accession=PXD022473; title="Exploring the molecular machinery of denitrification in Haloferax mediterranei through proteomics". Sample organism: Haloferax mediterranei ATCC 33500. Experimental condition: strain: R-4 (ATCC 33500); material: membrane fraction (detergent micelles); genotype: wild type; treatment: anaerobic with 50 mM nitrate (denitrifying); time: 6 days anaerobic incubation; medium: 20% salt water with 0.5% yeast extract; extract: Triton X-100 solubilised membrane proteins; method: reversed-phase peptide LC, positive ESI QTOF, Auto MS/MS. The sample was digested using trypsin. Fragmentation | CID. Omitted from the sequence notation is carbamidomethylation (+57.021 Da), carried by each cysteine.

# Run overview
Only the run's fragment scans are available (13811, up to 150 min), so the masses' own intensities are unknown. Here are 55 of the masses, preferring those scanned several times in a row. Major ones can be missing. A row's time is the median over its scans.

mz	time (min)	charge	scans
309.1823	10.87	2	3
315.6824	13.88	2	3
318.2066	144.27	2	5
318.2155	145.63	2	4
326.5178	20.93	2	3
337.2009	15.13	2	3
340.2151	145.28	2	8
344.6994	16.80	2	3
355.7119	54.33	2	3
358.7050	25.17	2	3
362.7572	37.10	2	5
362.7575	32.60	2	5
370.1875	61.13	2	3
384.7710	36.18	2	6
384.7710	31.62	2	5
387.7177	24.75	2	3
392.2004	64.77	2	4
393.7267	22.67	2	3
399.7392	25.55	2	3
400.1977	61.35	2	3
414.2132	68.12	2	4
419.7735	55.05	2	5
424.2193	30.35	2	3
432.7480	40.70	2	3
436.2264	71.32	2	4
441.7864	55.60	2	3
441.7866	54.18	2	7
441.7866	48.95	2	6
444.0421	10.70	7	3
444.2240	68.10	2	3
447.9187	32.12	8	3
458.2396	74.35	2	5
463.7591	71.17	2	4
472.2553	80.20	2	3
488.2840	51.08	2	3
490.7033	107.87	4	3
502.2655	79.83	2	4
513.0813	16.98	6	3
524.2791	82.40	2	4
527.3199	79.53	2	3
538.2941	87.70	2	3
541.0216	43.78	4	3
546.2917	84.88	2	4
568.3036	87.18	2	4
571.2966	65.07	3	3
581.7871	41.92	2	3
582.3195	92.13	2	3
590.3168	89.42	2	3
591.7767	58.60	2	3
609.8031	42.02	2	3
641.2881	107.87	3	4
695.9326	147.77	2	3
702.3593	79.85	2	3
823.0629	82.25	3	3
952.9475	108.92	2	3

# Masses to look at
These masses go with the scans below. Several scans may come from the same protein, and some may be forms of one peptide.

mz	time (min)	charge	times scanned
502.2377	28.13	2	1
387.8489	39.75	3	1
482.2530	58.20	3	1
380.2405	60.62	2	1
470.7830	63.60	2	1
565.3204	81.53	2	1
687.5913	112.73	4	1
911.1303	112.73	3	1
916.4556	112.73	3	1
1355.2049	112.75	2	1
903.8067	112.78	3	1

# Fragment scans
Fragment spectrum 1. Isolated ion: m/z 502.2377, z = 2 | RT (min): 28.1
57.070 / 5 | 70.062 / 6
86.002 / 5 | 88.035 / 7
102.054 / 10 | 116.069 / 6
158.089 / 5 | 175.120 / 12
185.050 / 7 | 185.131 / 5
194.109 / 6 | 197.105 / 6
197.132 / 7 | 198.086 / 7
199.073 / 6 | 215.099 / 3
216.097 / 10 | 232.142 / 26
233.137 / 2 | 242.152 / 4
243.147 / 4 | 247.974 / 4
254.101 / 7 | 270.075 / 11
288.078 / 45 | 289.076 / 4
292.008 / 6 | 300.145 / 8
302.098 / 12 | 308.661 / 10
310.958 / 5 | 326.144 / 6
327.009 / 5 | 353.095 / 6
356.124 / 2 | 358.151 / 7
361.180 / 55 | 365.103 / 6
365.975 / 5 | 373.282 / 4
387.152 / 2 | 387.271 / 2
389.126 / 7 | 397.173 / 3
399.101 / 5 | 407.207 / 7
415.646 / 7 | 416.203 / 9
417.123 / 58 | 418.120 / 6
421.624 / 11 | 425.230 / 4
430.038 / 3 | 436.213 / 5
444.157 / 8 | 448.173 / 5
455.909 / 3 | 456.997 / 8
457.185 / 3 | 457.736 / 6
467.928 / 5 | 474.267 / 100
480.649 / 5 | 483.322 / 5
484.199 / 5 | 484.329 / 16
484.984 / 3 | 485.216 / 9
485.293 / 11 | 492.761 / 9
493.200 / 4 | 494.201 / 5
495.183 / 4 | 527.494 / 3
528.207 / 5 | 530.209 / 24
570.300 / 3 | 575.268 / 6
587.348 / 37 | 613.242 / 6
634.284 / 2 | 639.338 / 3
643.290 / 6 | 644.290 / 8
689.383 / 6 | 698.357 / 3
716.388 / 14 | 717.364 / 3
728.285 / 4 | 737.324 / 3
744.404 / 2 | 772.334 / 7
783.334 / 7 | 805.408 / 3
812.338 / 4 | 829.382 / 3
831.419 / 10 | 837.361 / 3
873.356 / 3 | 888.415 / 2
First choice: DGDEIIEGR 0.99
Protein: Trm112 family protein (HFX_1139, I3R3P5)
What each peak is:
102.054 → immonium E
158.089 → y1-NH3
175.120 → y1
232.142 → y2
270.075 → b3-H2O
288.078 → b3
302.098 → internal GDE
361.180 → y3
389.126 → a4
407.207 → y7-H2O++
417.123 → b4
436.213 → y8-NH3++
474.267 → y4
530.209 → b5
587.348 → y5
643.290 → b6
716.388 → y6
772.334 → b7
831.419 → y7

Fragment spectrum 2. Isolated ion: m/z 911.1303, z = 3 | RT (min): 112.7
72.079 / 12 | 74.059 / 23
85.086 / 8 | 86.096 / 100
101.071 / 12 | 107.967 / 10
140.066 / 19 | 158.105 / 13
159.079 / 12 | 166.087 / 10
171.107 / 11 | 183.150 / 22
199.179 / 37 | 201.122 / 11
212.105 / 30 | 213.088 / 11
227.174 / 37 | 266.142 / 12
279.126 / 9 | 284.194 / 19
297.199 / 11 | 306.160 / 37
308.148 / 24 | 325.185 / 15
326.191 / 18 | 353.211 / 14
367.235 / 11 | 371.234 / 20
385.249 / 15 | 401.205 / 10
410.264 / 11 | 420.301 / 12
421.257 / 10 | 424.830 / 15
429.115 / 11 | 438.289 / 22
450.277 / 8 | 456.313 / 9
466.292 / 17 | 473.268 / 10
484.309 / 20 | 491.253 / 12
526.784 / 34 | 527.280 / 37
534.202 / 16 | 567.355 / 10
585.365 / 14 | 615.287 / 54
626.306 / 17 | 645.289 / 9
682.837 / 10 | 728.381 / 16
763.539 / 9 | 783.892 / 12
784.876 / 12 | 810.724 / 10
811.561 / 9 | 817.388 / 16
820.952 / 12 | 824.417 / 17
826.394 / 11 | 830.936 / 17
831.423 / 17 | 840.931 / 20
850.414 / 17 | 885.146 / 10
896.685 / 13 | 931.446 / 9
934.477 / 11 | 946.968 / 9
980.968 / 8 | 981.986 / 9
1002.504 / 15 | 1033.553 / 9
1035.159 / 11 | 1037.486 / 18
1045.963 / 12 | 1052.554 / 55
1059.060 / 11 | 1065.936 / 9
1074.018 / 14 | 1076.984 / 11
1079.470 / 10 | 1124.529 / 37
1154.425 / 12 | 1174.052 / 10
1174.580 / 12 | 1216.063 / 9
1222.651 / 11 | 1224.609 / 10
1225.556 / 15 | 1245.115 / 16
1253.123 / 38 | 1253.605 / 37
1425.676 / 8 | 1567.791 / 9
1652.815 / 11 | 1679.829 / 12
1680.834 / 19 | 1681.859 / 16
First choice: LIGTVTGEVYPIEDGIPNLLPPDMR with a sodium ion in place of a proton (+21.982 Da); the site is not settled 0.90
Protein: Trm112 family protein (HFX_1139, I3R3P5)
What each peak is:
72.079 → immonium V
74.059 → immonium T
86.096 → immonium L/I
199.179 → a2
201.122 → internal TV
213.088 → internal PD
227.174 → b2
284.194 → b3
306.160 → y2
308.148 → y5++
325.185 → internal IPN
367.235 → b4-H2O
385.249 → b4
456.313 → a5
484.309 → b5
526.784 → y9++
567.355 → b6-H2O
585.365 → b6
615.287 → y5
728.381 → y6
840.931 → y15-H2O++
931.446 → y16++
1033.553 → b10
1052.554 → y9
1074.018 → y19++
1124.529 → y20++
1222.651 → y11
1224.609 → y22++
1253.123 → y23++
1679.829 → b16
1680.834 → y15-H2O

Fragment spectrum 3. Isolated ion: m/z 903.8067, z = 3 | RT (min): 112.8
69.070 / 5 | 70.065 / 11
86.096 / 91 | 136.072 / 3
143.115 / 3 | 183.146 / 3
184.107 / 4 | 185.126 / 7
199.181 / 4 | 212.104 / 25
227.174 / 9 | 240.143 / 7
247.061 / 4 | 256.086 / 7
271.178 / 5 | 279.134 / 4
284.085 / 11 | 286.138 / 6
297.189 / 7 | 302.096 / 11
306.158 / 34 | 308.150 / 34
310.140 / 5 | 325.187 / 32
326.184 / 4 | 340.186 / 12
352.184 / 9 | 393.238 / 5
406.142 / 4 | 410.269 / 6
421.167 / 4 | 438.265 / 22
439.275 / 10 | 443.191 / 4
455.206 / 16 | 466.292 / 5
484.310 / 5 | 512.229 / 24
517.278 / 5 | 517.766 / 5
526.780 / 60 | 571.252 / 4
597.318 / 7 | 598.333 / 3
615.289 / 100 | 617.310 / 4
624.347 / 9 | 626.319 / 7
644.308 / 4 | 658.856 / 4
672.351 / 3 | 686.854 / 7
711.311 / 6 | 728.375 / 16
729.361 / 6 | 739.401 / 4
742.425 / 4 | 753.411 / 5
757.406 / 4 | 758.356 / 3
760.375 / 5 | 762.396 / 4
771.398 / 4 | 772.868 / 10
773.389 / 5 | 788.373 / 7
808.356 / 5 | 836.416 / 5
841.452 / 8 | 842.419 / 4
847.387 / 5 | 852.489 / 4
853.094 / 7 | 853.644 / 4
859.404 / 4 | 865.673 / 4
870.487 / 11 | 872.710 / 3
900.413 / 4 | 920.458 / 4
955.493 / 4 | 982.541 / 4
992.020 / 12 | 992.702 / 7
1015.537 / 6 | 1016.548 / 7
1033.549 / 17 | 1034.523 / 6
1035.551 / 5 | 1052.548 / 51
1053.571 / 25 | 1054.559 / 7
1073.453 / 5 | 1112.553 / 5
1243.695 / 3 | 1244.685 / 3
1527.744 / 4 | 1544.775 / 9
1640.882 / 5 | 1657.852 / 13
Compared with scan 2, the neutral mass is about 21.97 Da lighter. The peaks in common include that scan's b5, b10, y2, y5, y5++, y6, y9 and y9++. Shifted by that mass, divided by the ion's charge: scan 2's b16 to 1657.852, y16++ to 920.458.
First choice: LIGTVTGEVYPIEDGIPNLLPPDMR 0.99
Protein: Trm112 family protein (HFX_1139, I3R3P5)
What each peak is:
70.065 → immonium P
86.096 → immonium L/I
199.181 → a2
227.174 → b2
284.085 → internal EDG-H2O
286.138 → internal GEV
302.096 → internal EDG
306.158 → y2
308.150 → y5++
310.140 → internal PPD
325.187 → internal IPN
340.186 → internal PIE
466.292 → b5-H2O
484.310 → b5
512.229 → internal PIEDG
517.766 → y9-H2O++
526.780 → y9++
615.289 → y5
728.375 → y6
753.411 → b8-H2O
841.452 → y7
852.489 → b9-H2O
870.487 → b9
920.458 → y16++
955.493 → y8
1015.537 → b10-H2O
1016.548 → b10-H2O 13C
1033.549 → b10
1034.523 → y18++
1052.548 → y9
1243.695 → b12
1544.775 → b15
1657.852 → b16

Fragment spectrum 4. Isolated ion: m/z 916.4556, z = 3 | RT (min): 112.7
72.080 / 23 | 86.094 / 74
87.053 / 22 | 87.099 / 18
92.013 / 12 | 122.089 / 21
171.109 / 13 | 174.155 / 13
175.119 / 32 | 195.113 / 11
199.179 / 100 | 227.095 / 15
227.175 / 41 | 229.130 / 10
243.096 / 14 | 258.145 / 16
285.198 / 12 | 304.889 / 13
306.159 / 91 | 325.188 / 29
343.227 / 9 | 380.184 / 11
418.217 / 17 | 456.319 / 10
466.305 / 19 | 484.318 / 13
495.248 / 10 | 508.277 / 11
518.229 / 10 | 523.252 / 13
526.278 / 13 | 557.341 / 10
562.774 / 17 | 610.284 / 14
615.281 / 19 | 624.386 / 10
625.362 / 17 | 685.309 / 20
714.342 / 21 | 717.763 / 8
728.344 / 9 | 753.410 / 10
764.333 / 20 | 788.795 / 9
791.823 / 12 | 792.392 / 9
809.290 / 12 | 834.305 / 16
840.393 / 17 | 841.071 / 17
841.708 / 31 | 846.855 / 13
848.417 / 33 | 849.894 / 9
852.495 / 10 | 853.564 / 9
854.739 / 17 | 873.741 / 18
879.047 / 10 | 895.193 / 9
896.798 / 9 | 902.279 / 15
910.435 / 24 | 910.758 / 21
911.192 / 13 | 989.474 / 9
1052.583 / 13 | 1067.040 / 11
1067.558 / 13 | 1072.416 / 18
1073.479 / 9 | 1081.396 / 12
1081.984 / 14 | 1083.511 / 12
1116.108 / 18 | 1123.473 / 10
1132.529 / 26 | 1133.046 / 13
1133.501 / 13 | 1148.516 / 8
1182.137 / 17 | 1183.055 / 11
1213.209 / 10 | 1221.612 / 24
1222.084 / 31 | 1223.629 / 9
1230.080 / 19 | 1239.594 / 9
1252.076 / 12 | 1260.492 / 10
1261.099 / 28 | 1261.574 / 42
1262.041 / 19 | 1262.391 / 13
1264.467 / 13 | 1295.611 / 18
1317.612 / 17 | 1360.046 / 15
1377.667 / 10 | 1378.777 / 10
First choice: LIGTVTGEVYPIEDGIPNLLPPDMR + a calcium ion in place of two protons (+37.947 Da) (site open) 0.40
Protein: Trm112 family protein (HFX_1139, I3R3P5), if the peptide is right
What each peak is:
72.080 → immonium V
86.094 → immonium L/I
175.119 → y1
199.179 → a2
227.175 → b2
258.145 → internal GTV
306.159 → y2
325.188 → internal IPN
466.305 → b5-H2O
753.410 → b8-H2O
841.071 → y23+++
1132.529 → y20++
1261.099 → y23++

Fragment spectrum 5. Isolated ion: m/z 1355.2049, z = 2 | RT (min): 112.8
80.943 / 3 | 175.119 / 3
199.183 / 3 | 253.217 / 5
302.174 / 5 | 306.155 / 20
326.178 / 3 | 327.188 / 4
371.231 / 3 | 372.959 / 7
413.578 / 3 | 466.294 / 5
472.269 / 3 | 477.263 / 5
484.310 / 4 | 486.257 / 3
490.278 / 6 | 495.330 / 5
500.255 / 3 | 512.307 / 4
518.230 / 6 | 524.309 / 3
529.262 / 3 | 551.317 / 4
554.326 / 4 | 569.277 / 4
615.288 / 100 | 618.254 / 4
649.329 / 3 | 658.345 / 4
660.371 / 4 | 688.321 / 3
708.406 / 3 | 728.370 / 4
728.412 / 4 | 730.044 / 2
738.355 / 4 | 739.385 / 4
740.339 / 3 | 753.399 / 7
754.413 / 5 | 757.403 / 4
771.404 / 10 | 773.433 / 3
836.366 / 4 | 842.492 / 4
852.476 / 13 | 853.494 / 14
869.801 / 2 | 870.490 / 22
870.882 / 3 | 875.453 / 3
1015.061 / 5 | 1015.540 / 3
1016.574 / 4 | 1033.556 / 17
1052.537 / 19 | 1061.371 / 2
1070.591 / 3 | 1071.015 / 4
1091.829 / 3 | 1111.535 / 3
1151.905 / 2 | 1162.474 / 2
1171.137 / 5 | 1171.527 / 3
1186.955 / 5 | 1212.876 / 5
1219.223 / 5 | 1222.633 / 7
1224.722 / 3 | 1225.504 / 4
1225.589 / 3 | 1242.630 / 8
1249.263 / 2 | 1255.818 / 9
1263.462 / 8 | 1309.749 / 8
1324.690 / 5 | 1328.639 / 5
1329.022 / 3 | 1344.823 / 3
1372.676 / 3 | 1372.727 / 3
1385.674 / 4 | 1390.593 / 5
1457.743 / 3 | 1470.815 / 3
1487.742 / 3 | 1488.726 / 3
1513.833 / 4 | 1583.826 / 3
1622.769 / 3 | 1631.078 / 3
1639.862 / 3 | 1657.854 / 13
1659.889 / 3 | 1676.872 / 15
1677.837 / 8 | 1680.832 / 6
Same neutral mass as scan 3, at another charge and at about the same time. Recurring here: that scan's b5, b9, b10, b16, y2, y5, y6 and y9.
First choice: LIGTVTGEVYPIEDGIPNLLPPDMR 0.90
Protein: Trm112 family protein (HFX_1139, I3R3P5)
What each peak is:
175.119 → y1
199.183 → a2
306.155 → y2
466.294 → b5-H2O
484.310 → b5
518.230 → y4
615.288 → y5
728.370 → y6
753.399 → b8-H2O
842.492 → a9
852.476 → b9-H2O
870.490 → b9
1015.540 → b10-H2O
1033.556 → b10
1052.537 → y9
1222.633 → y11
1372.727 → b13
1487.742 → b14
1639.862 → b16-H2O
1657.854 → b16
1676.872 → y15

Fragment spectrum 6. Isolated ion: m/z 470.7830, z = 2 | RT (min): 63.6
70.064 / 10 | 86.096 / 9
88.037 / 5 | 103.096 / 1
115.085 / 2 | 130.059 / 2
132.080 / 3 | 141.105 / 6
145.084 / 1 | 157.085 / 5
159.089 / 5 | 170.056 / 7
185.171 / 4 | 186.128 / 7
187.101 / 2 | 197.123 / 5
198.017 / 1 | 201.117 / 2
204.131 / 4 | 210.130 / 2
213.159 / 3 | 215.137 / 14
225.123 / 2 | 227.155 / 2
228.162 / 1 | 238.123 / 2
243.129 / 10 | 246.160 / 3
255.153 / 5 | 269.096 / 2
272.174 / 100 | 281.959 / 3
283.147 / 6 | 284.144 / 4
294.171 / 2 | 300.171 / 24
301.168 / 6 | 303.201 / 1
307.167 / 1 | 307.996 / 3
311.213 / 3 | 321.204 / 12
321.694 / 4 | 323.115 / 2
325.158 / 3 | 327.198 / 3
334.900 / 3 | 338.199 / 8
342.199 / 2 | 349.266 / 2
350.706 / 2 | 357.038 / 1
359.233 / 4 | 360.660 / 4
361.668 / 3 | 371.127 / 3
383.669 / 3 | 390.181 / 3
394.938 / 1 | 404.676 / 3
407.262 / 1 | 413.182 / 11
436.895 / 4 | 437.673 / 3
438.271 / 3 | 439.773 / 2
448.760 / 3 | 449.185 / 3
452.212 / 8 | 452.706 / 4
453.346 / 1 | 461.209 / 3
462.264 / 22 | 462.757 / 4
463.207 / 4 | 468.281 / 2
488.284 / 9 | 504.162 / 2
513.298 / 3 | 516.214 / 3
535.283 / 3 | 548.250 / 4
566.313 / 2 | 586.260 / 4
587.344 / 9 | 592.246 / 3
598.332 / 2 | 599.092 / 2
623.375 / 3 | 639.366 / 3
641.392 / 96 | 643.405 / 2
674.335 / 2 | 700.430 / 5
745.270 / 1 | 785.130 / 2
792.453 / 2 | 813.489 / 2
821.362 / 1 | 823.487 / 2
First choice: WIPQLVGK 0.55
Protein: Extracellular solute binding protein (HFX_6191, I3RAQ4), if the peptide is right
What each peak is:
70.064 → immonium P
86.096 → immonium L/I
159.089 → immonium W
204.131 → y2
213.159 → internal LV
272.174 → a2
300.171 → b2
303.201 → y3
321.204 → y6++
438.271 → internal PQLV
462.264 → precursor-NH3++
641.392 → y6

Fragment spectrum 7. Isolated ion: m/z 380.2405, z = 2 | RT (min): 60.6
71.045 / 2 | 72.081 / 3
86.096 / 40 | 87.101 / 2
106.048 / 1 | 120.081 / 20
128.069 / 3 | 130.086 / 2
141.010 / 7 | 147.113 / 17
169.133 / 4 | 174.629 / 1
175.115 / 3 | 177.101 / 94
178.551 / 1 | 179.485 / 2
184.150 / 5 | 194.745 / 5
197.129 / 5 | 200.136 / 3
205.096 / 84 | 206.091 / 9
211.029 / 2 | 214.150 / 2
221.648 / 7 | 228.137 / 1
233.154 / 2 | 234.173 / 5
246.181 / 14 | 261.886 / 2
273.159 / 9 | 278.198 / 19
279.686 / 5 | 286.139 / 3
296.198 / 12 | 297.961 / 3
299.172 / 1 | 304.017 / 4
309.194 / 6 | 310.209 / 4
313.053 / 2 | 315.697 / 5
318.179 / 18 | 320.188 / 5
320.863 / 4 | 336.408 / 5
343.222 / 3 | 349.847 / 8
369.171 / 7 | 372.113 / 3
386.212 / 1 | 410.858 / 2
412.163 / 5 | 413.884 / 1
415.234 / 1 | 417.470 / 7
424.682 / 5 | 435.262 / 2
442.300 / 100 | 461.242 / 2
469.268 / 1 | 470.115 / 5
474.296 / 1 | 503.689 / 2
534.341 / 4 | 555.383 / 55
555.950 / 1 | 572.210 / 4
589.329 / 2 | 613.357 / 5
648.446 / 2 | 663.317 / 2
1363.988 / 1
First choice: GFLPVVK 0.95
Protein: Extracellular solute binding protein (HFX_6191, I3RAQ4)
What each peak is:
72.081 → immonium V
86.096 → immonium L/I
120.081 → immonium F
130.086 → y1-NH3
147.113 → y1
169.133 → internal PV-CO
177.101 → a2
197.129 → internal PV
205.096 → b2
246.181 → y2
278.198 → y5++
296.198 → internal PVV
318.179 → b3
343.222 → y6-NH3++
415.234 → b4
442.300 → y4
555.383 → y5

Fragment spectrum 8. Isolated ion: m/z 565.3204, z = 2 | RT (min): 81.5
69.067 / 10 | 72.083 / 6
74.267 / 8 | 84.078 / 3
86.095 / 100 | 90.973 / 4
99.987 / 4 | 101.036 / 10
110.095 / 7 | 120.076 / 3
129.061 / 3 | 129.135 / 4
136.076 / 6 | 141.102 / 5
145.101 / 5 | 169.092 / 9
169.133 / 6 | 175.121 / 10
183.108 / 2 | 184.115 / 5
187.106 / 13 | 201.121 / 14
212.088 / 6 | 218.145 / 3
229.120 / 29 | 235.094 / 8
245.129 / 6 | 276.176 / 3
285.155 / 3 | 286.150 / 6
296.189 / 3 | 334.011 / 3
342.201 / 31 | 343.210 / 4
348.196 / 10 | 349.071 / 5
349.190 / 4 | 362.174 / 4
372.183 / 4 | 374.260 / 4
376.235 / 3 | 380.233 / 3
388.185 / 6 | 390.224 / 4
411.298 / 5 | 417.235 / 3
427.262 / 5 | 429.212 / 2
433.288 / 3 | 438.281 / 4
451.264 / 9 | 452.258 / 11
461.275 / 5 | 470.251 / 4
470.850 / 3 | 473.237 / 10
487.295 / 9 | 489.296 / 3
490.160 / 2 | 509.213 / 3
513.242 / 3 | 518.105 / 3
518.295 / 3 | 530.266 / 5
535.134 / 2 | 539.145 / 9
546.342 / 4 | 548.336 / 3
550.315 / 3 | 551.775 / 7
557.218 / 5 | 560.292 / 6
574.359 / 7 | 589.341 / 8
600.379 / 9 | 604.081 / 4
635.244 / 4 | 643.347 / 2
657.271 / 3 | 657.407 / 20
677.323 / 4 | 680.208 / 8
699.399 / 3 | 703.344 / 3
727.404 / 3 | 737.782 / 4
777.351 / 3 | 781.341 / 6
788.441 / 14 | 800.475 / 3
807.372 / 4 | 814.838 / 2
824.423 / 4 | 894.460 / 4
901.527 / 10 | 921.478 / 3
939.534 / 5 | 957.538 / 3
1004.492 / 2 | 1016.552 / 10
First choice: IDIMGINVVR 0.99
Protein: Ester cyclase (C439_02147, M0J7W8)
What each peak is:
72.083 → immonium V
86.095 → immonium L/I
175.121 → y1
201.121 → a2
229.120 → b2
245.129 → internal IM
285.155 → internal GIN
342.201 → b3
451.264 → y8++
473.237 → b4
487.295 → y4
530.266 → b5
600.379 → y5
643.347 → b6
657.407 → y6
788.441 → y7
901.527 → y8
1016.552 → y9

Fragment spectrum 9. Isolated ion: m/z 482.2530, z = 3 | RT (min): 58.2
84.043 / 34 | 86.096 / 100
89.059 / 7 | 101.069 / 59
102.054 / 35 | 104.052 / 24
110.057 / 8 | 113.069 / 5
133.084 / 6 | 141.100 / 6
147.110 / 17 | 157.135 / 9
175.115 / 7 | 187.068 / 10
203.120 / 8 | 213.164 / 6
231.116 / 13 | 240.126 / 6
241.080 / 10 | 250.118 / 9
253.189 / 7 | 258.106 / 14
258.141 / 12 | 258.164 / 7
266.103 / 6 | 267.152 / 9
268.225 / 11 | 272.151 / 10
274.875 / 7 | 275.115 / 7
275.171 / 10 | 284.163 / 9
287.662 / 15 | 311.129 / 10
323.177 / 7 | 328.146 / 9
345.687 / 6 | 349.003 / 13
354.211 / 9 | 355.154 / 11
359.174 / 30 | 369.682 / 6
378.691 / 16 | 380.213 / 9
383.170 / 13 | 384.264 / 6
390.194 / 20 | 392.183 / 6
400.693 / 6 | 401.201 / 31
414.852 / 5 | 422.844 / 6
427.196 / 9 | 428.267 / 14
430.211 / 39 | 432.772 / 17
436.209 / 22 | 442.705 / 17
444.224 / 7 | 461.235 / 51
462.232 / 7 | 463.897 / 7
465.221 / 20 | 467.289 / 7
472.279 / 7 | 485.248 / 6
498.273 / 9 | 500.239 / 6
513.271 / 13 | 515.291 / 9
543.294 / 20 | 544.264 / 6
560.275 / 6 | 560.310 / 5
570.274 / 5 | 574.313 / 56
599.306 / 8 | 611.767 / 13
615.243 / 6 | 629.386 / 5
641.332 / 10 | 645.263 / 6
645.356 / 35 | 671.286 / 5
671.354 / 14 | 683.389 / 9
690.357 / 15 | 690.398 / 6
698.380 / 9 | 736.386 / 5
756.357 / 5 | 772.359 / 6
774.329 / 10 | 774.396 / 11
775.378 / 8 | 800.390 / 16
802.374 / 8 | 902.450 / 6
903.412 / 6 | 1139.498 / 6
First choice: MVQAIQEALADQK 0.99
Protein: Extracellular solute binding protein (HFX_6191, I3RAQ4)
What each peak is:
84.043 → immonium E-H2O
86.096 → immonium L/I
102.054 → immonium E
104.052 → immonium M
147.110 → y1
203.120 → a2
231.116 → b2
258.106 → internal QE
258.141 → y2-NH3
275.171 → y2
287.662 → y5++
323.177 → y6++
359.174 → b3
378.691 → y7-H2O++
390.194 → y3
430.211 → b4
461.235 → y4
543.294 → b5
574.313 → y5
599.306 → y11-NH3++
645.356 → y6
671.354 → b6
774.396 → y7
800.390 → b7
902.450 → y8

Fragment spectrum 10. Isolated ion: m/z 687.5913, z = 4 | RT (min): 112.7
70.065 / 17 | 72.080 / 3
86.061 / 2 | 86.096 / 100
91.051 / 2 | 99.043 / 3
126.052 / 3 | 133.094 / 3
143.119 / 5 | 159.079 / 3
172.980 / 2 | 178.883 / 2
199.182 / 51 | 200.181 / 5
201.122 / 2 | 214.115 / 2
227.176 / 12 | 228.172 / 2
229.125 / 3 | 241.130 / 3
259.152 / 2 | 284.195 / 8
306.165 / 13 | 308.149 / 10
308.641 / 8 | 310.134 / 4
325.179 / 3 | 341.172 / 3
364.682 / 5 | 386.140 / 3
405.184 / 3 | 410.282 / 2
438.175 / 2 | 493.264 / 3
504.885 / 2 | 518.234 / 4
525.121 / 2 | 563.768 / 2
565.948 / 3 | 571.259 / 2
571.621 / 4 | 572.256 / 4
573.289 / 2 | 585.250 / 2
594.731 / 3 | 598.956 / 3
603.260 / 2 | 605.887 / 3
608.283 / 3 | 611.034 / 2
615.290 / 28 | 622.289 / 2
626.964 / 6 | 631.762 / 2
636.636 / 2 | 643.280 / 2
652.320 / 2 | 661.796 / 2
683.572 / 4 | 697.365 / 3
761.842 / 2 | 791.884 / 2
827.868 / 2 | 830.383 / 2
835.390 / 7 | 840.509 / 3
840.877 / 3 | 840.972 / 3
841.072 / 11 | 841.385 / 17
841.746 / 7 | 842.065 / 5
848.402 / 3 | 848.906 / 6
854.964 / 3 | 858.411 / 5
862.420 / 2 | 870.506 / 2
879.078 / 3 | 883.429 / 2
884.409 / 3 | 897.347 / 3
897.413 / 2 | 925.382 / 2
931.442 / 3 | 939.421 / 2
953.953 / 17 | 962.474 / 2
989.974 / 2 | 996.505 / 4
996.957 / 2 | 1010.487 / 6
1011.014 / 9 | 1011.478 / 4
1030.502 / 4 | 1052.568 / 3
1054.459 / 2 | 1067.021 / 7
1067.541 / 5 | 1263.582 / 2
First choice: not identified

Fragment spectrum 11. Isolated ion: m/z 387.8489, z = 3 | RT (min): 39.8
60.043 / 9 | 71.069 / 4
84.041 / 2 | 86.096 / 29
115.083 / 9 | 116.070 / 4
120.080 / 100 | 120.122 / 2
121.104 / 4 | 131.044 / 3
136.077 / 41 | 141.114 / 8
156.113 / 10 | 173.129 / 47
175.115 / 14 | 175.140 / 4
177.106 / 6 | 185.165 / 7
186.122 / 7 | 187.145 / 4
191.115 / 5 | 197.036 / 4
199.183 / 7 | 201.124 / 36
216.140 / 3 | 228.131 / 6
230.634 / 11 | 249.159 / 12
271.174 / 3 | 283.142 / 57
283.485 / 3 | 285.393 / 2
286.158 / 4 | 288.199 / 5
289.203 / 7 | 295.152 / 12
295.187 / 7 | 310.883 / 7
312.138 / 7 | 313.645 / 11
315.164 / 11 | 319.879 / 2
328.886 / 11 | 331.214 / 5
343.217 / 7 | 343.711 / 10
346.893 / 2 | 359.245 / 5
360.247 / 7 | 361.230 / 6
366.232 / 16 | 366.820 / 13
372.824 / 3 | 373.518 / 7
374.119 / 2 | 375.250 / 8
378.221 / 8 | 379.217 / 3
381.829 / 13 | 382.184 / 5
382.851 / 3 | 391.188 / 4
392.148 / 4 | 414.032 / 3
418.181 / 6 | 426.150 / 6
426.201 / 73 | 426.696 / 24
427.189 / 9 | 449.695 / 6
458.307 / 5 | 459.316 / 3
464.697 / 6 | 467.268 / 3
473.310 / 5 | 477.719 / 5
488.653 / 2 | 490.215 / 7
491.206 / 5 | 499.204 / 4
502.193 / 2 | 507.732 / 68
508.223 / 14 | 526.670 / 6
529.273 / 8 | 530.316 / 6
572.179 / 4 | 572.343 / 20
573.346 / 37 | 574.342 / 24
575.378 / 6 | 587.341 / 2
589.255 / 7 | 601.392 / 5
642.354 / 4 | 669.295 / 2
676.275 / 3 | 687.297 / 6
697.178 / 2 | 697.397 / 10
First choice: FYFDEERR 0.60
Protein: Extracellular solute binding protein (HFX_6191, I3RAQ4), if the peptide is right
What each peak is:
120.080 → immonium F
136.077 → immonium Y
175.115 → y1
230.634 → y3++
283.142 → a2
295.152 → y4++
331.214 → y2
374.119 → internal DEE
426.201 → y6++
507.732 → y7++
687.297 → y5-NH3

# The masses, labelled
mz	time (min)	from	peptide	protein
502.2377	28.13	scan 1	DGDEIIEGR	Trm112 family protein (I3R3P5)
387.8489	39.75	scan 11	FYFDEERR (uncertain)	Extracellular solute binding protein (I3RAQ4), if the peptide is right
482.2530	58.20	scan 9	MVQAIQEALADQK	Extracellular solute binding protein (I3RAQ4)
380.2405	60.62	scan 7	GFLPVVK	Extracellular solute binding protein (I3RAQ4)
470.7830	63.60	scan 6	WIPQLVGK (uncertain)	Extracellular solute binding protein (I3RAQ4), if the peptide is right
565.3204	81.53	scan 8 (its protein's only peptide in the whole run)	IDIMGINVVR	Ester cyclase (M0J7W8) (rests on one peptide)
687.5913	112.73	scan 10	unknown	-
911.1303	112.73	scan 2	LIGTVTGEVYPIEDGIPNLLPPDMR and a sodium ion in place of a proton (+21.982 Da), position not fixed by the fragments	Trm112 family protein (I3R3P5)
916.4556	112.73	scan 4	LIGTVTGEVYPIEDGIPNLLPPDMR, carrying a calcium ion in place of two protons (+37.947 Da) at an undetermined site (only a guess)	Trm112 family protein (I3R3P5), if the peptide is right
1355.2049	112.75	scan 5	LIGTVTGEVYPIEDGIPNLLPPDMR	Trm112 family protein (I3R3P5)
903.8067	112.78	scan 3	LIGTVTGEVYPIEDGIPNLLPPDMR	Trm112 family protein (I3R3P5)

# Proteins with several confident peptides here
- Scans 1, 2, 3 and 5: 2 peptides of Trm112 family protein (HFX_1139, I3R3P5). These scans cover residues 26-59 of its 61 residues. Scan 4 may belong here too.
- Scans 7 and 9: 2 peptides of Extracellular solute binding protein (HFX_6191, I3RAQ4). These scans cover residues 377-383 and 423-435 of its 453 residues. Scans 6 and 11 may belong here too.